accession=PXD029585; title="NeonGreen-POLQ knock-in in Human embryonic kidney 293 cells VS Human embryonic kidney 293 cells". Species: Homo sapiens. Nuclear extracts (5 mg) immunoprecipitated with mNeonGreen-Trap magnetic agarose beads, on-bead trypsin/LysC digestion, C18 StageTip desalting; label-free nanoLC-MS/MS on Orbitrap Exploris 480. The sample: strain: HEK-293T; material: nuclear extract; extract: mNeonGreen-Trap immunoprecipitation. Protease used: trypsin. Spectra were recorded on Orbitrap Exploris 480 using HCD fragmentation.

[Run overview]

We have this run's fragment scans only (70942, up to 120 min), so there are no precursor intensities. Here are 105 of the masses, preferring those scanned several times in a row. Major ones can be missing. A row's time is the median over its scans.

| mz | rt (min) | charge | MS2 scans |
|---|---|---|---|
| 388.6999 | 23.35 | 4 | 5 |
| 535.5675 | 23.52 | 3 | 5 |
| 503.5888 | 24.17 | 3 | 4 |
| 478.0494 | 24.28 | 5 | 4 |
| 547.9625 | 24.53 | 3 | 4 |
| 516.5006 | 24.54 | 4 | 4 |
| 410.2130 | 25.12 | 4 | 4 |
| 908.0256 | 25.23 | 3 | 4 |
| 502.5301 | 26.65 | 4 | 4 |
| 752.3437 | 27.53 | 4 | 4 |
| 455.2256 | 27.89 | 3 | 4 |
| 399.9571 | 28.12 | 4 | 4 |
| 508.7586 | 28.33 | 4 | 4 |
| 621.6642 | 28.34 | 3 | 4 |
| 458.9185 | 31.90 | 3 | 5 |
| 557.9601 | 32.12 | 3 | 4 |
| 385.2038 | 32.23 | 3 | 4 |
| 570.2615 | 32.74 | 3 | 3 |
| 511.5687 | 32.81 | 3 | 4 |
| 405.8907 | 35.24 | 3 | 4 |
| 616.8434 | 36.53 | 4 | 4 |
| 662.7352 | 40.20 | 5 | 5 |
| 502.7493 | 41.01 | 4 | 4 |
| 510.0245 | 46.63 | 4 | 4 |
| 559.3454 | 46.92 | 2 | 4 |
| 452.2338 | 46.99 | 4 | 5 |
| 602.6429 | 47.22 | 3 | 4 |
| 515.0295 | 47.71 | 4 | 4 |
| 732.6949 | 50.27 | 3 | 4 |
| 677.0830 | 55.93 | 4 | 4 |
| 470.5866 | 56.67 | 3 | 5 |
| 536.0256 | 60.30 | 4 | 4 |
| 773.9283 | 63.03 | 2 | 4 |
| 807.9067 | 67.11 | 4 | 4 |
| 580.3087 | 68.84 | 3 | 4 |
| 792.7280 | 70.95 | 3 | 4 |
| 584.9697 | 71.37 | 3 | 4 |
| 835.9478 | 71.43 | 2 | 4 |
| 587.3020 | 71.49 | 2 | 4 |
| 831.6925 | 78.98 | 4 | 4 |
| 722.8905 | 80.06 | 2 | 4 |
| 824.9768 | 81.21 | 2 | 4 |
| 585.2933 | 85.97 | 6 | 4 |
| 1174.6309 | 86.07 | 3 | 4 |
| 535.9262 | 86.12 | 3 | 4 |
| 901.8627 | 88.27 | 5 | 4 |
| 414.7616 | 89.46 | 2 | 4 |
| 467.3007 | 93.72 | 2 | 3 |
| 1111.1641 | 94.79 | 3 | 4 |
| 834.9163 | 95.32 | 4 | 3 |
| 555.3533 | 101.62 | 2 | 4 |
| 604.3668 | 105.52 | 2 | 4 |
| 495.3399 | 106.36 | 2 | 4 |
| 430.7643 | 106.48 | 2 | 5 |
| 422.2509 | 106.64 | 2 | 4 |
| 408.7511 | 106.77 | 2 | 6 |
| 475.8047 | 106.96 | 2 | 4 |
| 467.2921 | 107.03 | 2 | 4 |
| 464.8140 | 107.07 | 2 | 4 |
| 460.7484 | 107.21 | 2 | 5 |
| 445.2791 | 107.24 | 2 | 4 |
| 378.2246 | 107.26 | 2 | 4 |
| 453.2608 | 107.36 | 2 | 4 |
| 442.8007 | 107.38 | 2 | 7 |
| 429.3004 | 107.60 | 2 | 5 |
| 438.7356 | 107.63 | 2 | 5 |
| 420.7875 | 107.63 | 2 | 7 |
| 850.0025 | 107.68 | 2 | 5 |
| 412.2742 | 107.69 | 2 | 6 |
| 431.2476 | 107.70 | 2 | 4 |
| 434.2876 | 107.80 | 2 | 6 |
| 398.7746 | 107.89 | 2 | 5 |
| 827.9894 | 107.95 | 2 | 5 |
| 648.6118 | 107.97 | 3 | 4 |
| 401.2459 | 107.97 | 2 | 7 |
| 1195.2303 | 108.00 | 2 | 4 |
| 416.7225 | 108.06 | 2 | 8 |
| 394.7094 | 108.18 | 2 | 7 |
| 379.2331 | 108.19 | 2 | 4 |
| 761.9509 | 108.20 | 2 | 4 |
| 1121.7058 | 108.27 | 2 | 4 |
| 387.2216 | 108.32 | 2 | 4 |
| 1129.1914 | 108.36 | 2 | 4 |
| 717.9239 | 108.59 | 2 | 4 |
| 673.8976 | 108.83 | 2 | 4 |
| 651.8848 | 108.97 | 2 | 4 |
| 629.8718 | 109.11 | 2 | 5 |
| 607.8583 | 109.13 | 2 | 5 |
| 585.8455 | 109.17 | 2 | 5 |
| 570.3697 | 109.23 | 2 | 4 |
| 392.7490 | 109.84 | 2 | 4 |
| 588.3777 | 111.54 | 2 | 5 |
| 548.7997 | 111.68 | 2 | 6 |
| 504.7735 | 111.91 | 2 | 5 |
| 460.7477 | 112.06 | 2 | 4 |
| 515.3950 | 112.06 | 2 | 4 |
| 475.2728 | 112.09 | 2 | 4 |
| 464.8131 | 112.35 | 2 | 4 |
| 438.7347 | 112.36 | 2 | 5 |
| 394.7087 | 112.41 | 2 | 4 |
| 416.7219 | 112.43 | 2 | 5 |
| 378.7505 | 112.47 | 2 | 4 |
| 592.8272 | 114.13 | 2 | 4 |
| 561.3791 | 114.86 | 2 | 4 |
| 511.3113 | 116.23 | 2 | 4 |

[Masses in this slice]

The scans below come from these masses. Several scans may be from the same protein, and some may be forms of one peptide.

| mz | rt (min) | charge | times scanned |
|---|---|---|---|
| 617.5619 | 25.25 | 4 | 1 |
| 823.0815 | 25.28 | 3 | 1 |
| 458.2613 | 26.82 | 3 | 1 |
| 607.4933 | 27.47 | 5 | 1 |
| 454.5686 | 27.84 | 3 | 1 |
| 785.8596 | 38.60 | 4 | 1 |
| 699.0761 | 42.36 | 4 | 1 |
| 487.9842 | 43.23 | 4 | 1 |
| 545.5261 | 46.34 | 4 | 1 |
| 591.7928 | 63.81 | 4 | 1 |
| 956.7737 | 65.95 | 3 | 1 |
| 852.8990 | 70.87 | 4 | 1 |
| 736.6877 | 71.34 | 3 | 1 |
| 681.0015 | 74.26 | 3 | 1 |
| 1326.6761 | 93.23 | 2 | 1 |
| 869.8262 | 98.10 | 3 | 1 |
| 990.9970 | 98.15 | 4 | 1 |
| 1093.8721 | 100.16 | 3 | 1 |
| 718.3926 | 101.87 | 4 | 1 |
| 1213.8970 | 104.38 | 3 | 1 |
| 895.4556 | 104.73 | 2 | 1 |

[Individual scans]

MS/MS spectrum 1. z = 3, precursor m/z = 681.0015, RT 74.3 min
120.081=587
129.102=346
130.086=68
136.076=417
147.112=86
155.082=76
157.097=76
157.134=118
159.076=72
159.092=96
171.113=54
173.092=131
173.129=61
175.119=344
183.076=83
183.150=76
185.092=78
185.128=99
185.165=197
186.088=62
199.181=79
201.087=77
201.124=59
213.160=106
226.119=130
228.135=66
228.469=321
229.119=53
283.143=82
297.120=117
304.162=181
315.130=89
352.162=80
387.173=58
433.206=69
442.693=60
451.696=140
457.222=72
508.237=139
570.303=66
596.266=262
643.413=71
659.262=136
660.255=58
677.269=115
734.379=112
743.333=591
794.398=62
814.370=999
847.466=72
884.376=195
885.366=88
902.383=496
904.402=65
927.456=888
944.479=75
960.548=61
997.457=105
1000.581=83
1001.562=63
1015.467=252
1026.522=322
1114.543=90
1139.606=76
Match: EANMKCPQIVIAFYEER, 99%
Labelled peaks:
120.081=587 <Imm-F>
129.102=346 <unassigned>
130.086=68 <unassigned>
136.076=417 <Imm-Y>
147.112=86 <unassigned>
155.082=76 <unassigned>
157.097=76 <unassigned>
157.134=118 <internal-IA-28>
159.076=72 <unassigned>
159.092=96 <unassigned>
171.113=54 <unassigned>
173.092=131 <a2>
173.129=61 <unassigned>
175.119=344 <y1>
183.076=83 <b2-18>
183.150=76 <unassigned>
185.092=78 <unassigned>
185.128=99 <internal-IA>
185.165=197 <internal-IV-28>
186.088=62 <internal-AN>
199.181=79 <unassigned>
201.087=77 <b2>
201.124=59 <unassigned>
213.160=106 <internal-IV>
226.119=130 <internal-PQ>
228.135=66 <unassigned>
228.469=321 <unassigned>
229.119=53 <unassigned>
283.143=82 <unassigned>
297.120=117 <b3-18>
304.162=181 <y2>
315.130=89 <b3>
352.162=80 <unassigned>
387.173=58 <unassigned>
433.206=69 <y3>
442.693=60 <b8-18^2>
451.696=140 <b8^2>
457.222=72 <internal-KCPQ>
508.237=139 <b9^2>
570.303=66 <y9^2>
596.266=262 <y4>
643.413=71 <unassigned>
659.262=136 <b6-18>
660.255=58 <unassigned>
677.269=115 <b6>
734.379=112 <unassigned>
743.333=591 <y5>
794.398=62 <unassigned>
814.370=999 <y6>
847.466=72 <unassigned>
884.376=195 <b8-18>
885.366=88 <unassigned>
902.383=496 <b8>
904.402=65 <unassigned>
927.456=888 <y7>
944.479=75 <unassigned>
960.548=61 <unassigned>
997.457=105 <b9-18>
1000.581=83 <unassigned>
1001.562=63 <unassigned>
1015.467=252 <b9>
1026.522=322 <y8>
1114.543=90 <b10>
1139.606=76 <y9>

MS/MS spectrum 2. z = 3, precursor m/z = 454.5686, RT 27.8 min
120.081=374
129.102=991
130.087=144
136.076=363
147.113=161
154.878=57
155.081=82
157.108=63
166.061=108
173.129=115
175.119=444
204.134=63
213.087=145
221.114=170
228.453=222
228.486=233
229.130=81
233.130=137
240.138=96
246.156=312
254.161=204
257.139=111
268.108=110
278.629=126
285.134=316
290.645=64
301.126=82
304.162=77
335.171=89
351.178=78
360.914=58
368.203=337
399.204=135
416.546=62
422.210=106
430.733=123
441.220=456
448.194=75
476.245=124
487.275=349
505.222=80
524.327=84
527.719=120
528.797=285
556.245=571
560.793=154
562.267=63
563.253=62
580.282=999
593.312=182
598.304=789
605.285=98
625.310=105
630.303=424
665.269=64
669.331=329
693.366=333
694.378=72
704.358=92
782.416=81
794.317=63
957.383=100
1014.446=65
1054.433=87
Match: RPNPDILDHER, 99%
Labelled peaks:
120.081=374 <unassigned>
129.102=991 <unassigned>
130.087=144 <unassigned>
136.076=363 <unassigned>
147.113=161 <unassigned>
154.878=57 <unassigned>
155.081=82 <unassigned>
157.108=63 <y1-18>
166.061=108 <unassigned>
173.129=115 <unassigned>
175.119=444 <y1>
204.134=63 <unassigned>
213.087=145 <unassigned>
221.114=170 <y3^2>
228.453=222 <unassigned>
228.486=233 <unassigned>
229.130=81 <unassigned>
233.130=137 <b4^2>
240.138=96 <unassigned>
246.156=312 <unassigned>
254.161=204 <b2>
257.139=111 <unassigned>
268.108=110 <unassigned>
278.629=126 <y4^2>
285.134=316 <unassigned>
290.645=64 <b5^2>
301.126=82 <unassigned>
304.162=77 <y2>
335.171=89 <y5^2>
351.178=78 <b3-17>
360.914=58 <unassigned>
368.203=337 <b3>
399.204=135 <unassigned>
416.546=62 <unassigned>
422.210=106 <unassigned>
430.733=123 <unassigned>
441.220=456 <y3>
448.194=75 <unassigned>
476.245=124 <unassigned>
487.275=349 <unassigned>
505.222=80 <unassigned>
524.327=84 <unassigned>
527.719=120 <unassigned>
528.797=285 <unassigned>
556.245=571 <y4>
560.793=154 <unassigned>
562.267=63 <b5-18>
563.253=62 <b5-17>
580.282=999 <b5>
593.312=182 <unassigned>
598.304=789 <unassigned>
605.285=98 <unassigned>
625.310=105 <unassigned>
630.303=424 <unassigned>
665.269=64 <unassigned>
669.331=329 <y5>
693.366=333 <b6>
694.378=72 <unassigned>
704.358=92 <unassigned>
782.416=81 <y6>
794.317=63 <unassigned>
957.383=100 <unassigned>
1014.446=65 <unassigned>
1054.433=87 <unassigned>

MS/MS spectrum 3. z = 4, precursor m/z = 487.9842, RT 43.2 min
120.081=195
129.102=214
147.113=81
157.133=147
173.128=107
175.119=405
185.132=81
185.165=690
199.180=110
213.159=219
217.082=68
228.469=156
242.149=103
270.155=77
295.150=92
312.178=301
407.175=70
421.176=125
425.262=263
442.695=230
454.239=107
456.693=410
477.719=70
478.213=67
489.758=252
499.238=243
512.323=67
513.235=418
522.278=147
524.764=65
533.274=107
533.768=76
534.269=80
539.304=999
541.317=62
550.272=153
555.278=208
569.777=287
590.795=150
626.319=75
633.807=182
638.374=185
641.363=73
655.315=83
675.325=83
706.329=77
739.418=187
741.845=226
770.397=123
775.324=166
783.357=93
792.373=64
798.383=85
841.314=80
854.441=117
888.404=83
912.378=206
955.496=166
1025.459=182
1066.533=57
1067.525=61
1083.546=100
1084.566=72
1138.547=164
Match: LSSSSHPGSEAPESNGLHR, 60%
Labelled peaks:
120.081=195 <unassigned>
129.102=214 <unassigned>
147.113=81 <unassigned>
157.133=147 <unassigned>
173.128=107 <a2>
175.119=405 <y1>
185.132=81 <unassigned>
185.165=690 <unassigned>
199.180=110 <unassigned>
213.159=219 <unassigned>
217.082=68 <unassigned>
228.469=156 <unassigned>
242.149=103 <unassigned>
270.155=77 <unassigned>
295.150=92 <y2-17>
312.178=301 <y2>
407.175=70 <unassigned>
421.176=125 <unassigned>
425.262=263 <y3>
442.695=230 <unassigned>
454.239=107 <unassigned>
456.693=410 <unassigned>
477.719=70 <unassigned>
478.213=67 <unassigned>
489.758=252 <unassigned>
499.238=243 <unassigned>
512.323=67 <unassigned>
513.235=418 <unassigned>
522.278=147 <unassigned>
524.764=65 <unassigned>
533.274=107 <unassigned>
533.768=76 <unassigned>
534.269=80 <unassigned>
539.304=999 <unassigned>
541.317=62 <unassigned>
550.272=153 <unassigned>
555.278=208 <y10^2>
569.777=287 <unassigned>
590.795=150 <unassigned>
626.319=75 <unassigned>
633.807=182 <unassigned>
638.374=185 <unassigned>
641.363=73 <unassigned>
655.315=83 <unassigned>
675.325=83 <unassigned>
706.329=77 <unassigned>
739.418=187 <unassigned>
741.845=226 <unassigned>
770.397=123 <unassigned>
775.324=166 <unassigned>
783.357=93 <unassigned>
792.373=64 <unassigned>
798.383=85 <unassigned>
841.314=80 <unassigned>
854.441=117 <unassigned>
888.404=83 <unassigned>
912.378=206 <unassigned>
955.496=166 <unassigned>
1025.459=182 <unassigned>
1066.533=57 <unassigned>
1067.525=61 <unassigned>
1083.546=100 <unassigned>
1084.566=72 <unassigned>
1138.547=164 <unassigned>
Looks chimeric with: VLATEDRSDHLIQTDTVNLHR (5+), giving 213.16 -> b2, 539.30 -> y4, 638.37 -> y5, 739.42 -> y6, 955.50 -> y8

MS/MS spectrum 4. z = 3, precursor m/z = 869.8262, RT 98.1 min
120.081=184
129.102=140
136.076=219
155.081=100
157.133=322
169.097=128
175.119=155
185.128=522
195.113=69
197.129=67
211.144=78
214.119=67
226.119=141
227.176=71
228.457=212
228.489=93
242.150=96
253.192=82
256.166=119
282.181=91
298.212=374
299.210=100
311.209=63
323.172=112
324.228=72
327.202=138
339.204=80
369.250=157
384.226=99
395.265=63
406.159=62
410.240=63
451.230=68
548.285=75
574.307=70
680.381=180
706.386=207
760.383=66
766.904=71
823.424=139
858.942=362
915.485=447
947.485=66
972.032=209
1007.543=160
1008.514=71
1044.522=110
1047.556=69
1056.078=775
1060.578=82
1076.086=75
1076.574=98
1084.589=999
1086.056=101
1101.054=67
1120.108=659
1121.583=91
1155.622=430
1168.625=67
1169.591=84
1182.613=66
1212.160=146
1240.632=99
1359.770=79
Match: ALLAAGPALIANGDELVAAVWPYRR, 90%
Labelled peaks:
120.081=184 <unassigned>
129.102=140 <unassigned>
136.076=219 <Imm-Y>
155.081=100 <internal-GP>
157.133=322 <a2>
169.097=128 <internal-PA>
175.119=155 <y1>
185.128=522 <b2>
195.113=69 <unassigned>
197.129=67 <unassigned>
211.144=78 <unassigned>
214.119=67 <unassigned>
226.119=141 <internal-AGP>
227.176=71 <internal-LL>
228.457=212 <unassigned>
228.489=93 <unassigned>
242.150=96 <internal-VAA>
253.192=82 <unassigned>
256.166=119 <internal-LAA>
282.181=91 <internal-PAL>
298.212=374 <b3>
299.210=100 <unassigned>
311.209=63 <unassigned>
323.172=112 <unassigned>
324.228=72 <unassigned>
327.202=138 <unassigned>
339.204=80 <internal-GPAL>
369.250=157 <b4>
384.226=99 <unassigned>
395.265=63 <internal-PALI>
406.159=62 <unassigned>
410.240=63 <unassigned>
451.230=68 <unassigned>
548.285=75 <unassigned>
574.307=70 <y4-17>
680.381=180 <y11^2>
706.386=207 <unassigned>
760.383=66 <y5-17>
766.904=71 <unassigned>
823.424=139 <y14^2>
858.942=362 <y15^2>
915.485=447 <y16^2>
947.485=66 <unassigned>
972.032=209 <y17^2>
1007.543=160 <y18^2>
1008.514=71 <unassigned>
1044.522=110 <unassigned>
1047.556=69 <y19-17^2>
1056.078=775 <y19^2>
1060.578=82 <unassigned>
1076.086=75 <y20-17^2>
1076.574=98 <unassigned>
1084.589=999 <y20^2>
1086.056=101 <unassigned>
1101.054=67 <unassigned>
1120.108=659 <y21^2>
1121.583=91 <unassigned>
1155.622=430 <y22^2>
1168.625=67 <unassigned>
1169.591=84 <unassigned>
1182.613=66 <unassigned>
1212.160=146 <y23^2>
1240.632=99 <unassigned>
1359.770=79 <y11>

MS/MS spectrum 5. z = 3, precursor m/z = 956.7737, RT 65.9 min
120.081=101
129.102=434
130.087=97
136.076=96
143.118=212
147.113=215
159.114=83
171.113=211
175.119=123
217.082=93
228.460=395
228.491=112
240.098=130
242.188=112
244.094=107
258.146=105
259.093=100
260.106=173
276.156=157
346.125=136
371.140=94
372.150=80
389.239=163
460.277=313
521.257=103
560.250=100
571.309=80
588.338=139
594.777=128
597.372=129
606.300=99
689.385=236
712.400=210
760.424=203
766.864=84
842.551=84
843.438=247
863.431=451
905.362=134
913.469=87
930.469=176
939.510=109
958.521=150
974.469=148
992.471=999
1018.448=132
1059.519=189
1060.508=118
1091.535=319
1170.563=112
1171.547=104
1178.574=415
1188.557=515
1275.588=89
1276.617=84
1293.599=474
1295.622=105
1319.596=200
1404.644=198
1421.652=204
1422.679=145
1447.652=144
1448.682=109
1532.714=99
Match: AVIKNADMSEEMQQDSVECATQALEK, 99%
Labelled peaks:
120.081=101 <unassigned>
129.102=434 <y1-18>
130.087=97 <y1-17>
136.076=96 <unassigned>
143.118=212 <a2>
147.113=215 <y1>
159.114=83 <unassigned>
171.113=211 <b2>
175.119=123 <unassigned>
217.082=93 <internal-SE>
228.460=395 <unassigned>
228.491=112 <unassigned>
240.098=130 <unassigned>
242.188=112 <internal-IK>
244.094=107 <internal-QD>
258.146=105 <y2-18>
259.093=100 <internal-EE>
260.106=173 <internal-MQ>
276.156=157 <y2>
346.125=136 <internal-SEE>
371.140=94 <unassigned>
372.150=80 <internal-QQD>
389.239=163 <y3>
460.277=313 <y4>
521.257=103 <b10-18^2>
560.250=100 <unassigned>
571.309=80 <y5-17>
588.338=139 <y5>
594.777=128 <b11^2>
597.372=129 <b6>
606.300=99 <unassigned>
689.385=236 <y6>
712.400=210 <b7>
760.424=203 <y7>
766.864=84 <unassigned>
842.551=84 <unassigned>
843.438=247 <b8>
863.431=451 <y8>
905.362=134 <unassigned>
913.469=87 <unassigned>
930.469=176 <b9>
939.510=109 <unassigned>
958.521=150 <unassigned>
974.469=148 <y9-18>
992.471=999 <y9>
1018.448=132 <unassigned>
1059.519=189 <b10>
1060.508=118 <unassigned>
1091.535=319 <y10>
1170.563=112 <unassigned>
1171.547=104 <unassigned>
1178.574=415 <y11>
1188.557=515 <b11>
1275.588=89 <y12-18>
1276.617=84 <unassigned>
1293.599=474 <y12>
1295.622=105 <unassigned>
1319.596=200 <b12>
1404.644=198 <y13-17>
1421.652=204 <y13>
1422.679=145 <unassigned>
1447.652=144 <b13>
1448.682=109 <unassigned>
1532.714=99 <unassigned>

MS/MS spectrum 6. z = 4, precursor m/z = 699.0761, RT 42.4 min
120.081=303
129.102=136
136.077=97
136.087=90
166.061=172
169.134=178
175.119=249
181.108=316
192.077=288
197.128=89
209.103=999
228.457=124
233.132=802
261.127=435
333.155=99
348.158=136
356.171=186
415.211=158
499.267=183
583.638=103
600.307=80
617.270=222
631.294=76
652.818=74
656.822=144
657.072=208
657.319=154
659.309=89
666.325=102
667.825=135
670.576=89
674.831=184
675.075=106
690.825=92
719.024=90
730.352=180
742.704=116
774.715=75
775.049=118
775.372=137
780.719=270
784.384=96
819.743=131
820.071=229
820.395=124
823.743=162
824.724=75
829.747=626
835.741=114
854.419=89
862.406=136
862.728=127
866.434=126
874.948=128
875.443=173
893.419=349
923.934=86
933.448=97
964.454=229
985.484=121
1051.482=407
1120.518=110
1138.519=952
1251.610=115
Match: AHFNAMFQPSS(ph)PTRRPGFSPTSHR, 45%; AHFNAMFQPSSPTRRPGFS(ph)PTSHR, 10%; AHFNAMFQPS(ph)SPTRRPGFSPTSHR, 10%
Positional isomers that this scan does not fully resolve.
Labelled peaks under the best match:
120.081=303 <Imm-F>
129.102=136 <unassigned>
136.077=97 <unassigned>
136.087=90 <unassigned>
166.061=172 <unassigned>
169.134=178 <unassigned>
175.119=249 <y1>
181.108=316 <a2>
192.077=288 <unassigned>
197.128=89 <unassigned>
209.103=999 <b2>
228.457=124 <unassigned>
233.132=802 <unassigned>
261.127=435 <unassigned>
333.155=99 <internal-FNA>
348.158=136 <unassigned>
356.171=186 <b3>
415.211=158 <unassigned>
499.267=183 <y13^3>
583.638=103 <unassigned>
600.307=80 <unassigned>
617.270=222 <unassigned>
631.294=76 <unassigned>
652.818=74 <unassigned>
656.822=144 <unassigned>
657.072=208 <unassigned>
657.319=154 <unassigned>
659.309=89 <unassigned>
666.325=102 <y6-18>
667.825=135 <unassigned>
670.576=89 <unassigned>
674.831=184 <unassigned>
675.075=106 <unassigned>
690.825=92 <unassigned>
719.024=90 <unassigned>
730.352=180 <unassigned>
742.704=116 <unassigned>
774.715=75 <unassigned>
775.049=118 <unassigned>
775.372=137 <y20^3>
780.719=270 <unassigned>
784.384=96 <unassigned>
819.743=131 <unassigned>
820.071=229 <unassigned>
820.395=124 <unassigned>
823.743=162 <unassigned>
824.724=75 <unassigned>
829.747=626 <unassigned>
835.741=114 <unassigned>
854.419=89 <unassigned>
862.406=136 <y22^3>
862.728=127 <unassigned>
866.434=126 <unassigned>
874.948=128 <y16-98^2>
875.443=173 <y16-98^2 iso1>
893.419=349 <unassigned>
923.934=86 <y16^2>
933.448=97 <unassigned>
964.454=229 <unassigned>
985.484=121 <y9>
1051.482=407 <unassigned>
1120.518=110 <unassigned>
1138.519=952 <b20-18^2>
1251.610=115 <unassigned>

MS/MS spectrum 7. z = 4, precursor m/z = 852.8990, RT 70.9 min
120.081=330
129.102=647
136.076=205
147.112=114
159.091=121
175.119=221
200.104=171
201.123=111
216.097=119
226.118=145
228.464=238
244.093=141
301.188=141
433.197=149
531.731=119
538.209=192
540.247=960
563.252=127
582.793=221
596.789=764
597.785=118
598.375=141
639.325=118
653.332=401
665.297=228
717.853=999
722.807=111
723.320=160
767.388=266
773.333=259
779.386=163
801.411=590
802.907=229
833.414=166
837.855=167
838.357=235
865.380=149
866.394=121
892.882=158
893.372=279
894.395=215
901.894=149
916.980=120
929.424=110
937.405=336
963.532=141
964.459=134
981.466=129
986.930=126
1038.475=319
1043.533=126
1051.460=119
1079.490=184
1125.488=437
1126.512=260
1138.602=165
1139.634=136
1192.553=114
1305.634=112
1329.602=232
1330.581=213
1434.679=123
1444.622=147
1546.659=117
Match: NENVDRHVDLLEVAQETDGFSGSDLKEMCR isolated at M+2, 99%
Labelled peaks:
120.081=330 <Imm-F>
129.102=647 <unassigned>
136.076=205 <unassigned>
147.112=114 <unassigned>
159.091=121 <unassigned>
175.119=221 <y1>
200.104=171 <internal-AQ>
201.123=111 <unassigned>
216.097=119 <a2>
226.118=145 <unassigned>
228.464=238 <unassigned>
244.093=141 <b2>
301.188=141 <unassigned>
433.197=149 <b7^2>
531.731=119 <b9-17^2>
538.209=192 <y4>
540.247=960 <b9^2>
563.252=127 <y10^2>
582.793=221 <unassigned>
596.789=764 <b10^2>
597.785=118 <unassigned>
598.375=141 <unassigned>
639.325=118 <unassigned>
653.332=401 <b11^2>
665.297=228 <y12^2>
717.853=999 <b12^2>
722.807=111 <y13^2>
723.320=160 <unassigned>
767.388=266 <b13^2>
773.333=259 <y14^2>
779.386=163 <y6>
801.411=590 <unassigned>
802.907=229 <b14^2>
833.414=166 <unassigned>
837.855=167 <y15^2>
838.357=235 <y15^2 iso1>
865.380=149 <b7>
866.394=121 <unassigned>
892.882=158 <y16-18^2>
893.372=279 <y16-17^2>
894.395=215 <unassigned>
901.894=149 <y16^2>
916.980=120 <unassigned>
929.424=110 <unassigned>
937.405=336 <y17^2>
963.532=141 <unassigned>
964.459=134 <b8>
981.466=129 <y8>
986.930=126 <y18^2>
1038.475=319 <y9>
1043.533=126 <unassigned>
1051.460=119 <y19^2>
1079.490=184 <b9>
1125.488=437 <y10>
1126.512=260 <unassigned>
1138.602=165 <unassigned>
1139.634=136 <unassigned>
1192.553=114 <b10>
1305.634=112 <b11>
1329.602=232 <y12>
1330.581=213 <unassigned>
1434.679=123 <b12>
1444.622=147 <y13>
1546.659=117 <unassigned>

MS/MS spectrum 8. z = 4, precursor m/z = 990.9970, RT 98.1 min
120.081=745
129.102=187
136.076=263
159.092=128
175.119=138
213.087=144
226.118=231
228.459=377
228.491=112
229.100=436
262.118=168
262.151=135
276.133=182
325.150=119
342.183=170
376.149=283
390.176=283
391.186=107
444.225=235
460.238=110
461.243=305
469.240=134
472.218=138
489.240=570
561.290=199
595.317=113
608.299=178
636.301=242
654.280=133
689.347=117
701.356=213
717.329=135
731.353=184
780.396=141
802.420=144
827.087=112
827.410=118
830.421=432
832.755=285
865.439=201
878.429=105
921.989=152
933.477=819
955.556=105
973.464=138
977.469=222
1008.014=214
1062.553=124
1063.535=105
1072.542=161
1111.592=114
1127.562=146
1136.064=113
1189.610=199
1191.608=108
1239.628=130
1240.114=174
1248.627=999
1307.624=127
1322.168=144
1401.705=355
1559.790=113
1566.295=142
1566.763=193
Match: GGFQVPMIPDYLFPQQQGDLGLGTPDQKPFQGLESR, 99%
Labelled peaks:
120.081=745 <Imm-F>
129.102=187 <unassigned>
136.076=263 <Imm-Y>
159.092=128 <unassigned>
175.119=138 <y1>
213.087=144 <internal-PD>
226.118=231 <internal-PQ>
228.459=377 <unassigned>
228.491=112 <unassigned>
229.100=436 <internal-PM>
262.118=168 <b3>
262.151=135 <y2>
276.133=182 <internal-FQ>
325.150=119 <unassigned>
342.183=170 <internal-PMI>
376.149=283 <internal-PDY>
390.176=283 <b4>
391.186=107 <y3>
444.225=235 <unassigned>
460.238=110 <unassigned>
461.243=305 <unassigned>
469.240=134 <internal-PDQK>
472.218=138 <b5-17>
489.240=570 <b5>
561.290=199 <y5>
595.317=113 <y10^2>
608.299=178 <unassigned>
636.301=242 <internal-PDYLF>
654.280=133 <internal-PQQQGD>
689.347=117 <y6>
701.356=213 <y12^2>
717.329=135 <b7>
731.353=184 <unassigned>
780.396=141 <y14^2>
802.420=144 <unassigned>
827.087=112 <unassigned>
827.410=118 <unassigned>
830.421=432 <b8>
832.755=285 <y23^3>
865.439=201 <y16^2>
878.429=105 <unassigned>
921.989=152 <y17^2>
933.477=819 <y8>
955.556=105 <unassigned>
973.464=138 <unassigned>
977.469=222 <unassigned>
1008.014=214 <y19^2>
1062.553=124 <unassigned>
1063.535=105 <y20-17^2>
1072.542=161 <unassigned>
1111.592=114 <unassigned>
1127.562=146 <y21-17^2>
1136.064=113 <y21^2>
1189.610=199 <y10>
1191.608=108 <y22-17^2>
1239.628=130 <y23-18^2>
1240.114=174 <y23-17^2>
1248.627=999 <y23^2>
1307.624=127 <unassigned>
1322.168=144 <y24^2>
1401.705=355 <y12>
1559.790=113 <y14>
1566.295=142 <y28^2>
1566.763=193 <unassigned>

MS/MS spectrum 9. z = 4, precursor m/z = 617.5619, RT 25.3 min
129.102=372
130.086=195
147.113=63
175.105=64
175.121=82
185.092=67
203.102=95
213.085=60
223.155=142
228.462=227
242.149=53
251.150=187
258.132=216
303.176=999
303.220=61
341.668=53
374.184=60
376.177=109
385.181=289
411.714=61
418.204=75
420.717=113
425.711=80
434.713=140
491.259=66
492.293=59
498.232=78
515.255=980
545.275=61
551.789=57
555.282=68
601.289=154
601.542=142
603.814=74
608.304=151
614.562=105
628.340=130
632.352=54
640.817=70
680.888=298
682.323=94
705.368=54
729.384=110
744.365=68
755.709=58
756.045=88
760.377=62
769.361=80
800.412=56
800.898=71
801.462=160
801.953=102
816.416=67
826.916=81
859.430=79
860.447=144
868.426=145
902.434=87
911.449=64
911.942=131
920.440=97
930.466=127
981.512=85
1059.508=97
Match: TTADRHSVIQNGKENSTIPDQR, 99%
Labelled peaks:
129.102=372 <unassigned>
130.086=195 <unassigned>
147.113=63 <unassigned>
175.105=64 <a2>
175.121=82 <y1>
185.092=67 <b2-18>
203.102=95 <b2>
213.085=60 <internal-PD>
223.155=142 <unassigned>
228.462=227 <unassigned>
242.149=53 <internal-IQ>
251.150=187 <unassigned>
258.132=216 <y4^2>
303.176=999 <y2>
303.220=61 <unassigned>
341.668=53 <b6^2>
374.184=60 <unassigned>
376.177=109 <b7-18^2>
385.181=289 <b7^2>
411.714=61 <unassigned>
418.204=75 <y3>
420.717=113 <unassigned>
425.711=80 <b8-18^2>
434.713=140 <b8^2>
491.259=66 <b9^2>
492.293=59 <unassigned>
498.232=78 <y4-17>
515.255=980 <y4>
545.275=61 <b5>
551.789=57 <unassigned>
555.282=68 <b10^2>
601.289=154 <unassigned>
601.542=142 <unassigned>
603.814=74 <unassigned>
608.304=151 <unassigned>
614.562=105 <unassigned>
628.340=130 <y5>
632.352=54 <unassigned>
640.817=70 <b12^2>
680.888=298 <unassigned>
682.323=94 <b6>
705.368=54 <unassigned>
729.384=110 <y6>
744.365=68 <unassigned>
755.709=58 <y20^3>
756.045=88 <y20^3 iso1>
760.377=62 <b14-18^2>
769.361=80 <b7>
800.412=56 <y14^2>
800.898=71 <unassigned>
801.462=160 <unassigned>
801.953=102 <unassigned>
816.416=67 <y7>
826.916=81 <unassigned>
859.430=79 <unassigned>
860.447=144 <unassigned>
868.426=145 <b8>
902.434=87 <unassigned>
911.449=64 <b17-18^2>
911.942=131 <b17-17^2>
920.440=97 <b17^2>
930.466=127 <y8>
981.512=85 <b9>
1059.508=97 <y9>

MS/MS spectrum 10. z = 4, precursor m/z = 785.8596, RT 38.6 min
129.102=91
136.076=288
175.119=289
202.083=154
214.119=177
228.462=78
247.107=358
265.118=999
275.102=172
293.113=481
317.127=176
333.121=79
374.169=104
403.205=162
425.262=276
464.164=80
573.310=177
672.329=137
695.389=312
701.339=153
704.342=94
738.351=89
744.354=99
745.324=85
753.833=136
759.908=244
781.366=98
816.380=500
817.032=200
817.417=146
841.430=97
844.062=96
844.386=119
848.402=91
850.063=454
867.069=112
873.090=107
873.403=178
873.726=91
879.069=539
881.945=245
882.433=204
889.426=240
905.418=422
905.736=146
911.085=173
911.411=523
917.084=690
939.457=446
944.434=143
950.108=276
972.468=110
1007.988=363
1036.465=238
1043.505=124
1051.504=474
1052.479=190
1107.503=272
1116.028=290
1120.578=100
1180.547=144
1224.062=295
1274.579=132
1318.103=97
Match: EYVNSTSEESHDEDEIRPVQQQDLHR, 99%
Labelled peaks:
129.102=91 <unassigned>
136.076=288 <Imm-Y>
175.119=289 <y1>
202.083=154 <internal-NS>
214.119=177 <internal-VN>
228.462=78 <unassigned>
247.107=358 <unassigned>
265.118=999 <a2>
275.102=172 <b2-18>
293.113=481 <b2>
317.127=176 <unassigned>
333.121=79 <unassigned>
374.169=104 <b3-18>
403.205=162 <unassigned>
425.262=276 <y3>
464.164=80 <unassigned>
573.310=177 <unassigned>
672.329=137 <y16^3>
695.389=312 <y11^2>
701.339=153 <y17^3>
704.342=94 <unassigned>
738.351=89 <unassigned>
744.354=99 <y18^3>
745.324=85 <unassigned>
753.833=136 <unassigned>
759.908=244 <y12^2>
781.366=98 <unassigned>
816.380=500 <y20^3>
817.032=200 <unassigned>
817.417=146 <y13^2>
841.430=97 <unassigned>
844.062=96 <unassigned>
844.386=119 <unassigned>
848.402=91 <unassigned>
850.063=454 <y21^3>
867.069=112 <unassigned>
873.090=107 <unassigned>
873.403=178 <unassigned>
873.726=91 <unassigned>
879.069=539 <y22^3>
881.945=245 <y14^2>
882.433=204 <unassigned>
889.426=240 <unassigned>
905.418=422 <unassigned>
905.736=146 <unassigned>
911.085=173 <unassigned>
911.411=523 <unassigned>
917.084=690 <y23^3>
939.457=446 <y15^2>
944.434=143 <unassigned>
950.108=276 <y24^3>
972.468=110 <unassigned>
1007.988=363 <y16^2>
1036.465=238 <unassigned>
1043.505=124 <unassigned>
1051.504=474 <y17^2>
1052.479=190 <unassigned>
1107.503=272 <y18-17^2>
1116.028=290 <y18^2>
1120.578=100 <y9>
1180.547=144 <y19^2>
1224.062=295 <y20^2>
1274.579=132 <y21^2>
1318.103=97 <y22^2>
Looks chimeric with: M(ox)GQMAM(ox)GGAMGINNR (2+), giving 333.12 -> b3, 403.21 -> y3, 464.16 -> b4, 573.31 -> y5, 889.43 -> y9, 1036.47 -> y10

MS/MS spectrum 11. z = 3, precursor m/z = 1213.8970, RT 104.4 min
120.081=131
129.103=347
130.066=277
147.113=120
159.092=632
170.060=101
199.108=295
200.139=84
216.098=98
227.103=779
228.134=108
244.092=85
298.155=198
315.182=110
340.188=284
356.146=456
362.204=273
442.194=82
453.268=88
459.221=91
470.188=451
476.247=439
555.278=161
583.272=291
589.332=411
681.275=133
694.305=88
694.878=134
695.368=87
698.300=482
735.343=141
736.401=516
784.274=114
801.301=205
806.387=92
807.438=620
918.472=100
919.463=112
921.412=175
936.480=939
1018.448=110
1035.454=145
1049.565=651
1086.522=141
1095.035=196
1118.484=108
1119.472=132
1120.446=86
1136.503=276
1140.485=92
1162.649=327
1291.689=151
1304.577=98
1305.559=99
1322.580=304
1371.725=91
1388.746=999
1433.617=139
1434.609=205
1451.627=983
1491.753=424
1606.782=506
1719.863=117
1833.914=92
Match: WKGFTDADNTWEPEENLDCPELIEAFLNSQK, 99%
Labelled peaks:
120.081=131 <Imm-F>
129.103=347 <y1-18>
130.066=277 <unassigned>
147.113=120 <y1>
159.092=632 <Imm-W>
170.060=101 <unassigned>
199.108=295 <internal-EP-28>
200.139=84 <internal-NL-28>
216.098=98 <internal-NT>
227.103=779 <internal-EP>
228.134=108 <internal-NL>
244.092=85 <internal-EN>
298.155=198 <b2-17>
315.182=110 <b2>
340.188=284 <internal-PEL>
356.146=456 <internal-EPE>
362.204=273 <y3>
442.194=82 <unassigned>
453.268=88 <internal-PELI>
459.221=91 <y4-17>
470.188=451 <internal-PEEN>
476.247=439 <y4>
555.278=161 <unassigned>
583.272=291 <internal-PEENL>
589.332=411 <y5>
681.275=133 <unassigned>
694.305=88 <unassigned>
694.878=134 <y12^2>
695.368=87 <unassigned>
698.300=482 <internal-PEENLD>
735.343=141 <b6>
736.401=516 <y6>
784.274=114 <unassigned>
801.301=205 <unassigned>
806.387=92 <b7>
807.438=620 <y7>
918.472=100 <y8-18>
919.463=112 <unassigned>
921.412=175 <b8>
936.480=939 <y8>
1018.448=110 <unassigned>
1035.454=145 <b9>
1049.565=651 <y9>
1086.522=141 <y19-17^2>
1095.035=196 <y19^2>
1118.484=108 <b10-18>
1119.472=132 <b10-17>
1120.446=86 <unassigned>
1136.503=276 <b10>
1140.485=92 <unassigned>
1162.649=327 <y10>
1291.689=151 <y11>
1304.577=98 <b11-18>
1305.559=99 <b11-17>
1322.580=304 <b11>
1371.725=91 <y12-17>
1388.746=999 <y12>
1433.617=139 <b12-18>
1434.609=205 <b12-17>
1451.627=983 <b12>
1491.753=424 <y13>
1606.782=506 <y14>
1719.863=117 <y15>
1833.914=92 <y16>

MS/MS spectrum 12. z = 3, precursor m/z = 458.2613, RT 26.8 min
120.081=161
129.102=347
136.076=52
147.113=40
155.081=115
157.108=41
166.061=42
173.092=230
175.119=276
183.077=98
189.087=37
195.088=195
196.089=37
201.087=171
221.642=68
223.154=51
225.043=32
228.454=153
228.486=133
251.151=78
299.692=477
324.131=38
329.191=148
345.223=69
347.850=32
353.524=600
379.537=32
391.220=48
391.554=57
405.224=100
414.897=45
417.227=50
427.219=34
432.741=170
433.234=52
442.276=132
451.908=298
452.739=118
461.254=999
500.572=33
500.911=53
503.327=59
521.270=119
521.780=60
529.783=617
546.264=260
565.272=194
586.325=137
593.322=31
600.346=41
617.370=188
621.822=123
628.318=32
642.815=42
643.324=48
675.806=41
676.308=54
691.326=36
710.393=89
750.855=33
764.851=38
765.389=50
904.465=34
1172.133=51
Match: RPYEPINSIKR, 90%
Labelled peaks:
120.081=161 <unassigned>
129.102=347 <unassigned>
136.076=52 <Imm-Y>
147.113=40 <unassigned>
155.081=115 <unassigned>
157.108=41 <y1-18>
166.061=42 <unassigned>
173.092=230 <unassigned>
175.119=276 <y1>
183.077=98 <unassigned>
189.087=37 <unassigned>
195.088=195 <unassigned>
196.089=37 <unassigned>
201.087=171 <unassigned>
221.642=68 <unassigned>
223.154=51 <unassigned>
225.043=32 <unassigned>
228.454=153 <unassigned>
228.486=133 <unassigned>
251.151=78 <unassigned>
299.692=477 <unassigned>
324.131=38 <unassigned>
329.191=148 <unassigned>
345.223=69 <unassigned>
347.850=32 <unassigned>
353.524=600 <unassigned>
379.537=32 <unassigned>
391.220=48 <unassigned>
391.554=57 <unassigned>
405.224=100 <unassigned>
414.897=45 <unassigned>
417.227=50 <b3>
427.219=34 <b7-17^2>
432.741=170 <unassigned>
433.234=52 <unassigned>
442.276=132 <unassigned>
451.908=298 <unassigned>
452.739=118 <unassigned>
461.254=999 <unassigned>
500.572=33 <unassigned>
500.911=53 <unassigned>
503.327=59 <y4>
521.270=119 <unassigned>
521.780=60 <unassigned>
529.783=617 <unassigned>
546.264=260 <b4>
565.272=194 <unassigned>
586.325=137 <unassigned>
593.322=31 <unassigned>
600.346=41 <y5-17>
617.370=188 <y5>
621.822=123 <unassigned>
628.318=32 <unassigned>
642.815=42 <unassigned>
643.324=48 <b5>
675.806=41 <unassigned>
676.308=54 <unassigned>
691.326=36 <unassigned>
710.393=89 <unassigned>
750.855=33 <unassigned>
764.851=38 <unassigned>
765.389=50 <unassigned>
904.465=34 <unassigned>
1172.133=51 <unassigned>

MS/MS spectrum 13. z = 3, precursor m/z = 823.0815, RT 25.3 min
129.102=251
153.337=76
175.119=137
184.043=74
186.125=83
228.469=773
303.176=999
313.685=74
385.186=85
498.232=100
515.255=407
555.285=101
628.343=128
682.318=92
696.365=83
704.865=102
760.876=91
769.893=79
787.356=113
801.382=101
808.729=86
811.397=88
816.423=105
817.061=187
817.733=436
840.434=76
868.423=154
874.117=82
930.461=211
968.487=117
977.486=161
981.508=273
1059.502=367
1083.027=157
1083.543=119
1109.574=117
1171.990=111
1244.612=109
Same neutral mass as scan 9, at another charge and at about the same time. Shared peaks include scan 9's b10^2, y1, y2, y4, y5, y7, y8 and y9.
Match: TTADRHSVIQNGKENSTIPDQR, 99%
Labelled peaks:
129.102=251 <unassigned>
153.337=76 <unassigned>
175.119=137 <y1>
184.043=74 <unassigned>
186.125=83 <internal-GK>
228.469=773 <unassigned>
303.176=999 <y2>
313.685=74 <unassigned>
385.186=85 <b7^2>
498.232=100 <y4-17>
515.255=407 <y4>
555.285=101 <b10^2>
628.343=128 <y5>
682.318=92 <b6>
696.365=83 <unassigned>
704.865=102 <b13^2>
760.876=91 <b14-17^2>
769.893=79 <unassigned>
787.356=113 <unassigned>
801.382=101 <unassigned>
808.729=86 <unassigned>
811.397=88 <unassigned>
816.423=105 <y7>
817.061=187 <unassigned>
817.733=436 <unassigned>
840.434=76 <a8>
868.423=154 <b8>
874.117=82 <unassigned>
930.461=211 <y8>
968.487=117 <b18-17^2>
977.486=161 <unassigned>
981.508=273 <b9>
1059.502=367 <y9>
1083.027=157 <b20^2>
1083.543=119 <unassigned>
1109.574=117 <b10>
1171.990=111 <unassigned>
1244.612=109 <y11>

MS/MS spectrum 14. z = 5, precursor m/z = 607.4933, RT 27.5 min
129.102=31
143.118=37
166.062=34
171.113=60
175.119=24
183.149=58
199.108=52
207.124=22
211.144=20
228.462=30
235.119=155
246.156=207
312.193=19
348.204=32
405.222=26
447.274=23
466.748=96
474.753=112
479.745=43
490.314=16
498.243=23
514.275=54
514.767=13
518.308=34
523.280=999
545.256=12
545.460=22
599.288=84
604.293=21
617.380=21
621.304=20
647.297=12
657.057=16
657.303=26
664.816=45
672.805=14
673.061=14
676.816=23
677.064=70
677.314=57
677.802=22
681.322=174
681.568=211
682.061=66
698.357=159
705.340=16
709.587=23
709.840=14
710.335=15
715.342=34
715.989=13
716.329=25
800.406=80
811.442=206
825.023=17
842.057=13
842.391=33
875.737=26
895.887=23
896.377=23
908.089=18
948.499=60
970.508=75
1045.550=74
Match: TPLPTVNERDTENHTSHGDGRQEVTSR, 90%
Labelled peaks:
129.102=31 <unassigned>
143.118=37 <unassigned>
166.062=34 <unassigned>
171.113=60 <a2>
175.119=24 <y1>
183.149=58 <unassigned>
199.108=52 <b2>
207.124=22 <unassigned>
211.144=20 <unassigned>
228.462=30 <unassigned>
235.119=155 <unassigned>
246.156=207 <unassigned>
312.193=19 <b3>
348.204=32 <unassigned>
405.222=26 <unassigned>
447.274=23 <unassigned>
466.748=96 <y8^2>
474.753=112 <unassigned>
479.745=43 <unassigned>
490.314=16 <unassigned>
498.243=23 <unassigned>
514.275=54 <unassigned>
514.767=13 <unassigned>
518.308=34 <unassigned>
523.280=999 <unassigned>
545.256=12 <y24^5>
545.460=22 <y24^5 iso1>
599.288=84 <unassigned>
604.293=21 <unassigned>
617.380=21 <unassigned>
621.304=20 <y11^2>
647.297=12 <unassigned>
657.057=16 <unassigned>
657.303=26 <unassigned>
664.816=45 <y12^2>
672.805=14 <unassigned>
673.061=14 <unassigned>
676.816=23 <unassigned>
677.064=70 <unassigned>
677.314=57 <unassigned>
677.802=22 <unassigned>
681.322=174 <unassigned>
681.568=211 <unassigned>
682.061=66 <unassigned>
698.357=159 <unassigned>
705.340=16 <unassigned>
709.587=23 <unassigned>
709.840=14 <unassigned>
710.335=15 <unassigned>
715.342=34 <y13^2>
715.989=13 <unassigned>
716.329=25 <unassigned>
800.406=80 <unassigned>
811.442=206 <unassigned>
825.023=17 <unassigned>
842.057=13 <y22^3>
842.391=33 <y22^3 iso1>
875.737=26 <y23^3>
895.887=23 <unassigned>
896.377=23 <unassigned>
908.089=18 <y24^3>
948.499=60 <unassigned>
970.508=75 <unassigned>
1045.550=74 <unassigned>
Looks chimeric with: GIPHLVTHDAR (2+), giving 246.16 -> y2, 405.22 -> b4, 498.24 -> y4, 518.31 -> b5, 599.29 -> y5, 617.38 -> b6, 698.36 -> y6, 811.44 -> y7, 948.50 -> y8, 970.51 -> b9, 1045.55 -> y9

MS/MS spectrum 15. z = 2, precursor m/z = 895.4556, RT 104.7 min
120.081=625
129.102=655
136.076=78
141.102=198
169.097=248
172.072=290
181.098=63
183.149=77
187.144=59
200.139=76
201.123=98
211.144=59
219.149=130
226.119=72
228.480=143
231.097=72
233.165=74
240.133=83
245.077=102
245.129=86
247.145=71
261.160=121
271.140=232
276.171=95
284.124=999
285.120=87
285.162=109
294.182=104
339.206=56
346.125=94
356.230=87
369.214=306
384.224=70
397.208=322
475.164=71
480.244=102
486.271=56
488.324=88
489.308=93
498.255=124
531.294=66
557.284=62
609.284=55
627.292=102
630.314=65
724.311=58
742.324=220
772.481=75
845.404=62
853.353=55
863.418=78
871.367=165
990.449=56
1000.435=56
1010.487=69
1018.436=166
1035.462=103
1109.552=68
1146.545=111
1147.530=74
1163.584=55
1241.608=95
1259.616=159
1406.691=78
Match: no reliable match

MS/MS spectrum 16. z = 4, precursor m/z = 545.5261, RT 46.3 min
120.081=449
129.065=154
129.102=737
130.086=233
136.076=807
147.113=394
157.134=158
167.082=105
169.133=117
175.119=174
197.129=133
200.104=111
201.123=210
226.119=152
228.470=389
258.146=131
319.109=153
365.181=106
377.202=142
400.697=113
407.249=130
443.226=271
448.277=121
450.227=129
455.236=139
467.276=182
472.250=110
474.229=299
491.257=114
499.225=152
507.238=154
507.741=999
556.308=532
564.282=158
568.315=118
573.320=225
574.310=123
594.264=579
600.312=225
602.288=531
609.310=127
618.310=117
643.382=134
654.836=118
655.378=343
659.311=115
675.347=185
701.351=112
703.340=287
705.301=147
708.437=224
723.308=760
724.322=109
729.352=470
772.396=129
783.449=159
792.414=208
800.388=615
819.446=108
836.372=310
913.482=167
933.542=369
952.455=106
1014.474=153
Match: QAACIIQSHWRWHASQTR, 90%
Labelled peaks:
120.081=449 <unassigned>
129.065=154 <unassigned>
129.102=737 <unassigned>
130.086=233 <unassigned>
136.076=807 <unassigned>
147.113=394 <unassigned>
157.134=158 <unassigned>
167.082=105 <unassigned>
169.133=117 <unassigned>
175.119=174 <y1>
197.129=133 <unassigned>
200.104=111 <b2>
201.123=210 <unassigned>
226.119=152 <unassigned>
228.470=389 <unassigned>
258.146=131 <unassigned>
319.109=153 <unassigned>
365.181=106 <unassigned>
377.202=142 <unassigned>
400.697=113 <unassigned>
407.249=130 <unassigned>
443.226=271 <y7^2>
448.277=121 <unassigned>
450.227=129 <unassigned>
455.236=139 <unassigned>
467.276=182 <unassigned>
472.250=110 <unassigned>
474.229=299 <y4-17>
491.257=114 <y4>
499.225=152 <unassigned>
507.238=154 <unassigned>
507.741=999 <unassigned>
556.308=532 <unassigned>
564.282=158 <unassigned>
568.315=118 <unassigned>
573.320=225 <unassigned>
574.310=123 <unassigned>
594.264=579 <unassigned>
600.312=225 <b6>
602.288=531 <unassigned>
609.310=127 <unassigned>
618.310=117 <unassigned>
643.382=134 <unassigned>
654.836=118 <unassigned>
655.378=343 <unassigned>
659.311=115 <unassigned>
675.347=185 <unassigned>
701.351=112 <unassigned>
703.340=287 <unassigned>
705.301=147 <unassigned>
708.437=224 <unassigned>
723.308=760 <unassigned>
724.322=109 <unassigned>
729.352=470 <unassigned>
772.396=129 <unassigned>
783.449=159 <unassigned>
792.414=208 <unassigned>
800.388=615 <b13-18^2>
819.446=108 <unassigned>
836.372=310 <unassigned>
913.482=167 <unassigned>
933.542=369 <unassigned>
952.455=106 <b9>
1014.474=153 <unassigned>
Looks chimeric with: KENALVQM(ox)ADGNQAQLAMSHLNGHK (5+), giving 147.11 -> y1, 258.15 -> b2, 455.24 -> y4, 556.31 -> b5, 655.38 -> b6, 792.41 -> y7

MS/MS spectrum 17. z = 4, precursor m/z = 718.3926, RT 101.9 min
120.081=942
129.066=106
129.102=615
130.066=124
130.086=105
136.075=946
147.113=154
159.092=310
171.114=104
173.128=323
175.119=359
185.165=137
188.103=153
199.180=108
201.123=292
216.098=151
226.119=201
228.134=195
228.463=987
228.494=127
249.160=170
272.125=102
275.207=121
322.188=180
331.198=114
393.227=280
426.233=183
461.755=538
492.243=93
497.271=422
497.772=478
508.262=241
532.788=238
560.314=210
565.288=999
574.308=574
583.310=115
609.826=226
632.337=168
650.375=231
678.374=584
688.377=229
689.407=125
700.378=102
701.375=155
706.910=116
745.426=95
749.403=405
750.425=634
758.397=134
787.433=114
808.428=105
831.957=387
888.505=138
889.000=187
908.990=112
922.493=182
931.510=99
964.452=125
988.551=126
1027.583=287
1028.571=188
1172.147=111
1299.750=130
Match: NTFQSGFLSILYSIGSKPLQIWDKK, 90%
Labelled peaks:
120.081=942 <Imm-F>
129.066=106 <unassigned>
129.102=615 <y1-18>
130.066=124 <unassigned>
130.086=105 <y1-17>
136.075=946 <Imm-Y>
147.113=154 <y1>
159.092=310 <Imm-W>
171.114=104 <unassigned>
173.128=323 <unassigned>
175.119=359 <unassigned>
185.165=137 <unassigned>
188.103=153 <a2>
199.180=108 <unassigned>
201.123=292 <unassigned>
216.098=151 <b2>
226.119=201 <unassigned>
228.134=195 <unassigned>
228.463=987 <unassigned>
228.494=127 <unassigned>
249.160=170 <unassigned>
272.125=102 <unassigned>
275.207=121 <y2>
322.188=180 <unassigned>
331.198=114 <unassigned>
393.227=280 <unassigned>
426.233=183 <unassigned>
461.755=538 <unassigned>
492.243=93 <unassigned>
497.271=422 <unassigned>
497.772=478 <unassigned>
508.262=241 <unassigned>
532.788=238 <unassigned>
560.314=210 <unassigned>
565.288=999 <unassigned>
574.308=574 <unassigned>
583.310=115 <unassigned>
609.826=226 <unassigned>
632.337=168 <unassigned>
650.375=231 <y11^2>
678.374=584 <unassigned>
688.377=229 <unassigned>
689.407=125 <y5>
700.378=102 <unassigned>
701.375=155 <unassigned>
706.910=116 <y12^2>
745.426=95 <unassigned>
749.403=405 <unassigned>
750.425=634 <y13^2>
758.397=134 <unassigned>
787.433=114 <unassigned>
808.428=105 <unassigned>
831.957=387 <y14^2>
888.505=138 <y15^2>
889.000=187 <y15^2 iso1>
908.990=112 <unassigned>
922.493=182 <b17^2>
931.510=99 <unassigned>
964.452=125 <b9-18>
988.551=126 <y17^2>
1027.583=287 <y8>
1028.571=188 <unassigned>
1172.147=111 <unassigned>
1299.750=130 <y11>

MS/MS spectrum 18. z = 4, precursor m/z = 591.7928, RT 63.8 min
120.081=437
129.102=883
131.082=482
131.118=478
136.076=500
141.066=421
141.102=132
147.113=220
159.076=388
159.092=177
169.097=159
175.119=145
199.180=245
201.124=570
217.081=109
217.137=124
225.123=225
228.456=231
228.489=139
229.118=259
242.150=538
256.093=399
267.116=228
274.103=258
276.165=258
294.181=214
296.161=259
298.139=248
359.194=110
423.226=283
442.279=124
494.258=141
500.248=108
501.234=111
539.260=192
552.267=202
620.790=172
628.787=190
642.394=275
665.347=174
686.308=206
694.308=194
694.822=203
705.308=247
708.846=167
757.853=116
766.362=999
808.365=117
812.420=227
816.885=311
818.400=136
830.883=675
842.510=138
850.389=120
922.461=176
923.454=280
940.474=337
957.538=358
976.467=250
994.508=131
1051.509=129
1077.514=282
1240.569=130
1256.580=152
Match: RVYFSDRLYSEDELPAEFK, 99%
Labelled peaks:
120.081=437 <b2-17^2>
129.102=883 <y1-18>
131.082=482 <unassigned>
131.118=478 <unassigned>
136.076=500 <Imm-Y>
141.066=421 <unassigned>
141.102=132 <unassigned>
147.113=220 <y1>
159.076=388 <unassigned>
159.092=177 <unassigned>
169.097=159 <unassigned>
175.119=145 <unassigned>
199.180=245 <unassigned>
201.124=570 <unassigned>
217.081=109 <unassigned>
217.137=124 <unassigned>
225.123=225 <unassigned>
228.456=231 <unassigned>
228.489=139 <unassigned>
229.118=259 <unassigned>
242.150=538 <unassigned>
256.093=399 <unassigned>
267.116=228 <unassigned>
274.103=258 <unassigned>
276.165=258 <unassigned>
294.181=214 <y2>
296.161=259 <y5^2>
298.139=248 <internal-PAE>
359.194=110 <unassigned>
423.226=283 <y3>
442.279=124 <unassigned>
494.258=141 <y4>
500.248=108 <unassigned>
501.234=111 <unassigned>
539.260=192 <y9^2>
552.267=202 <unassigned>
620.790=172 <unassigned>
628.787=190 <unassigned>
642.394=275 <unassigned>
665.347=174 <unassigned>
686.308=206 <unassigned>
694.308=194 <unassigned>
694.822=203 <unassigned>
705.308=247 <unassigned>
708.846=167 <b11^2>
757.853=116 <b12-17^2>
766.362=999 <b12^2>
808.365=117 <unassigned>
812.420=227 <unassigned>
816.885=311 <unassigned>
818.400=136 <unassigned>
830.883=675 <b13^2>
842.510=138 <unassigned>
850.389=120 <unassigned>
922.461=176 <unassigned>
923.454=280 <unassigned>
940.474=337 <unassigned>
957.538=358 <unassigned>
976.467=250 <unassigned>
994.508=131 <unassigned>
1051.509=129 <unassigned>
1077.514=282 <y9>
1240.569=130 <unassigned>
1256.580=152 <unassigned>

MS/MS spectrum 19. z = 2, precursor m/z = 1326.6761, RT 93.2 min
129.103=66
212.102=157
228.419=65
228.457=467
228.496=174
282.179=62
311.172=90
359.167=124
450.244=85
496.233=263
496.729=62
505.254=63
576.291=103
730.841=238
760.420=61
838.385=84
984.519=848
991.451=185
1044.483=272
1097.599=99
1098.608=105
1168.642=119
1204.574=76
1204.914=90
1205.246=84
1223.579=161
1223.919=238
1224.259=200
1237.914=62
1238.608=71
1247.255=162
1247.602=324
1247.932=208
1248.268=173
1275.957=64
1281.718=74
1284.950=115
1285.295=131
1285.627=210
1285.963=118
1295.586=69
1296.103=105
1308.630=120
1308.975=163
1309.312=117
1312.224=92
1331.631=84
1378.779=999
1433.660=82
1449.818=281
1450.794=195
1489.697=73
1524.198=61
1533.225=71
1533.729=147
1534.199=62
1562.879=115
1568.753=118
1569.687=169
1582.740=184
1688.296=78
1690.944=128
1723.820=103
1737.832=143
Match: LPFLPTPM(ox)GKGVVPDNHPYCVGAAR, 50%
Labelled peaks:
129.103=66 <unassigned>
212.102=157 <unassigned>
228.419=65 <unassigned>
228.457=467 <unassigned>
228.496=174 <unassigned>
282.179=62 <unassigned>
311.172=90 <unassigned>
359.167=124 <unassigned>
450.244=85 <unassigned>
496.233=263 <unassigned>
496.729=62 <unassigned>
505.254=63 <unassigned>
576.291=103 <y6>
730.841=238 <unassigned>
760.420=61 <unassigned>
838.385=84 <unassigned>
984.519=848 <unassigned>
991.451=185 <unassigned>
1044.483=272 <unassigned>
1097.599=99 <unassigned>
1098.608=105 <b10>
1168.642=119 <unassigned>
1204.574=76 <unassigned>
1204.914=90 <unassigned>
1205.246=84 <unassigned>
1223.579=161 <unassigned>
1223.919=238 <unassigned>
1224.259=200 <unassigned>
1237.914=62 <unassigned>
1238.608=71 <unassigned>
1247.255=162 <unassigned>
1247.602=324 <unassigned>
1247.932=208 <unassigned>
1248.268=173 <unassigned>
1275.957=64 <unassigned>
1281.718=74 <unassigned>
1284.950=115 <unassigned>
1285.295=131 <unassigned>
1285.627=210 <unassigned>
1285.963=118 <unassigned>
1295.586=69 <unassigned>
1296.103=105 <unassigned>
1308.630=120 <unassigned>
1308.975=163 <unassigned>
1309.312=117 <unassigned>
1312.224=92 <unassigned>
1331.631=84 <unassigned>
1378.779=999 <unassigned>
1433.660=82 <unassigned>
1449.818=281 <unassigned>
1450.794=195 <b14>
1489.697=73 <unassigned>
1524.198=61 <unassigned>
1533.225=71 <unassigned>
1533.729=147 <unassigned>
1534.199=62 <unassigned>
1562.879=115 <unassigned>
1568.753=118 <unassigned>
1569.687=169 <unassigned>
1582.740=184 <unassigned>
1688.296=78 <unassigned>
1690.944=128 <unassigned>
1723.820=103 <unassigned>
1737.832=143 <unassigned>

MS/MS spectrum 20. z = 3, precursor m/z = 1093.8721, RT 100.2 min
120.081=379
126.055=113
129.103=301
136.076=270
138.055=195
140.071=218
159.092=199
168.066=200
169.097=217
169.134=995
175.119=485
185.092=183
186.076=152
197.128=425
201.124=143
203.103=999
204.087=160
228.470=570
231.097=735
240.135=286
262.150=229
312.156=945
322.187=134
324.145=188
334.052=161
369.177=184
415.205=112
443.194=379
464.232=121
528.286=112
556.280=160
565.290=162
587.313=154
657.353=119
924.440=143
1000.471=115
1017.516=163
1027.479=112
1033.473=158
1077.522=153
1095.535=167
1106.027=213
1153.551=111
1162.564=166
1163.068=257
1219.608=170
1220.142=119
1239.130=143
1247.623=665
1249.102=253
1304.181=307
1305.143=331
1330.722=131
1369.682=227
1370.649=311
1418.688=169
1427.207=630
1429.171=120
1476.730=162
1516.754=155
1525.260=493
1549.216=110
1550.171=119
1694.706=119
Match: no peptide assigned

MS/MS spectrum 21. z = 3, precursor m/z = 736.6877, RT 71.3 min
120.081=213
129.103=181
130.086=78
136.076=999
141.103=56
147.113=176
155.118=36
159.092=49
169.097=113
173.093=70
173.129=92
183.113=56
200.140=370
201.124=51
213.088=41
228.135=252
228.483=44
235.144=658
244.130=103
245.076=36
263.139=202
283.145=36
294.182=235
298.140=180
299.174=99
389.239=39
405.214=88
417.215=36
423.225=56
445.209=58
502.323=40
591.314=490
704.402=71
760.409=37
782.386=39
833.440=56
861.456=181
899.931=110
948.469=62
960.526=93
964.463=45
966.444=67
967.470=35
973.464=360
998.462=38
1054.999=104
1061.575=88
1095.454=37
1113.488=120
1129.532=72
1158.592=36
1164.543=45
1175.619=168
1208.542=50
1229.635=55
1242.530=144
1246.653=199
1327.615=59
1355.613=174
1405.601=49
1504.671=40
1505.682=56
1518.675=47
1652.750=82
Against scan 18, the neutral mass is about 156.10 Da lighter. Recurring here: scan 18's y1, y2 and y3.
Match: VYFSDRLYSEDELPAEFK, 99%
Labelled peaks:
120.081=213 <Imm-F>
129.103=181 <y1-18>
130.086=78 <y1-17>
136.076=999 <Imm-Y>
141.103=56 <internal-PA-28>
147.113=176 <y1>
155.118=36 <unassigned>
159.092=49 <unassigned>
169.097=113 <internal-PA>
173.093=70 <unassigned>
173.129=92 <unassigned>
183.113=56 <unassigned>
200.140=370 <unassigned>
201.124=51 <unassigned>
213.088=41 <unassigned>
228.135=252 <unassigned>
228.483=44 <unassigned>
235.144=658 <a2>
244.130=103 <unassigned>
245.076=36 <internal-ED>
263.139=202 <b2>
283.145=36 <unassigned>
294.182=235 <y2>
298.140=180 <internal-PAE>
299.174=99 <unassigned>
389.239=39 <unassigned>
405.214=88 <y3-18>
417.215=36 <unassigned>
423.225=56 <y3>
445.209=58 <internal-PAEF>
502.323=40 <unassigned>
591.314=490 <y5>
704.402=71 <y6>
760.409=37 <unassigned>
782.386=39 <unassigned>
833.440=56 <y7>
861.456=181 <unassigned>
899.931=110 <y15^2>
948.469=62 <y8>
960.526=93 <unassigned>
964.463=45 <y16-18^2>
966.444=67 <unassigned>
967.470=35 <unassigned>
973.464=360 <y16^2>
998.462=38 <unassigned>
1054.999=104 <y17^2>
1061.575=88 <unassigned>
1095.454=37 <unassigned>
1113.488=120 <unassigned>
1129.532=72 <unassigned>
1158.592=36 <unassigned>
1164.543=45 <y10>
1175.619=168 <unassigned>
1208.542=50 <unassigned>
1229.635=55 <unassigned>
1242.530=144 <unassigned>
1246.653=199 <unassigned>
1327.615=59 <y11>
1355.613=174 <unassigned>
1405.601=49 <unassigned>
1504.671=40 <b12>
1505.682=56 <b12 iso1>
1518.675=47 <unassigned>
1652.750=82 <unassigned>
Looks chimeric with: NLANTVTEEILEK (2+), giving 228.14 -> b2, 299.17 -> b3, 389.24 -> y3, 502.32 -> y4, 760.41 -> y6, 861.46 -> y7, 960.53 -> y8, 1061.58 -> y9, 1175.62 -> y10, 1246.65 -> y11

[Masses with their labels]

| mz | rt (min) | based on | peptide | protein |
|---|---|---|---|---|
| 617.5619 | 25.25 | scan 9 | TTADRHSVIQNGKENSTIPDQR | MARK3 |
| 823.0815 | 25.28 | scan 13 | TTADRHSVIQNGKENSTIPDQR | MARK3 |
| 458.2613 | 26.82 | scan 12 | RPYEPINSIKR | GTF3C2 |
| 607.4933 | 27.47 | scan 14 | TPLPTVNERDTENHTSHGDGRQEVTSR | MARK3 |
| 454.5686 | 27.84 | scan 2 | RPNPDILDHER | SRRM2 |
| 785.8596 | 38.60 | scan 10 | EYVNSTSEESHDEDEIRPVQQQDLHR | ATAD1 |
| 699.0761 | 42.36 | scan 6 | AHFNAMFQPSS(ph)PTRRPGFSPTSHR (only a guess) | GTF3C2, if the peptide is right |
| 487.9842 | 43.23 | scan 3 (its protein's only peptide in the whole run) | LSSSSHPGSEAPESNGLHR (uncertain) | NLRP8, if the peptide is right (rests on one peptide) |
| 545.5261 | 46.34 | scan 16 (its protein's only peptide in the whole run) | QAACIIQSHWRWHASQTR | IQCF6 (rests on one peptide) |
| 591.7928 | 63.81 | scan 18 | RVYFSDRLYSEDELPAEFK | CFAP20 |
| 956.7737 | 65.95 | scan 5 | AVIKNADMSEEMQQDSVECATQALEK | DYNLL1 |
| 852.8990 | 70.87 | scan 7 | NENVDRHVDLLEVAQETDGFSGSDLKEMCR isolated at M+2 | ATAD1 |
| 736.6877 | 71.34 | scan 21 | VYFSDRLYSEDELPAEFK | CFAP20 |
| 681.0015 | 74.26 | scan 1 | EANMKCPQIVIAFYEER | CBX3 |
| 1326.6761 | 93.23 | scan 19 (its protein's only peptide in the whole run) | LPFLPTPM(ox)GKGVVPDNHPYCVGAAR (only a guess) | HACL1, if the peptide is right (rests on one peptide) |
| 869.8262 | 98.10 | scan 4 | ALLAAGPALIANGDELVAAVWPYRR | ATP13A1 |
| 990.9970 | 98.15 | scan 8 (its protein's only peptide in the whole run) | GGFQVPMIPDYLFPQQQGDLGLGTPDQKPFQGLESR | EGR1 (rests on one peptide) |
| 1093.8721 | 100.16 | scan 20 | not assigned | - |
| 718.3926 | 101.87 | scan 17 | NTFQSGFLSILYSIGSKPLQIWDKK | CFAP20 |
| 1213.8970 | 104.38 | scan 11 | WKGFTDADNTWEPEENLDCPELIEAFLNSQK | CBX3 |
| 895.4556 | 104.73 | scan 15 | not assigned | - |

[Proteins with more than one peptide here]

- Scans 1 and 11: 2 peptides of Chromobox protein homolog 3 (CBX3, Q13185). These scans cover residues 51-81 and 155-171 of its 183 residues.
- Scans 7 and 10: 2 peptides of Outer mitochondrial transmembrane helix translocase (ATAD1, Q8NBU5). These scans cover residues 275-304 and 313-338 of its 361 residues.
- Scans 9, 13 and 14: 2 peptides of MAP/microtubule affinity-regulating kinase 3 (MARK3, P27448). These scans cover residues 5-31 and 514-535 of its 753 residues.
- Scans 17, 18 and 21: 3 peptides of Cilia- and flagella-associated protein 20 (CFAP20, Q9Y6A4). These scans cover residues 4-28 and 164-182 of its 193 residues.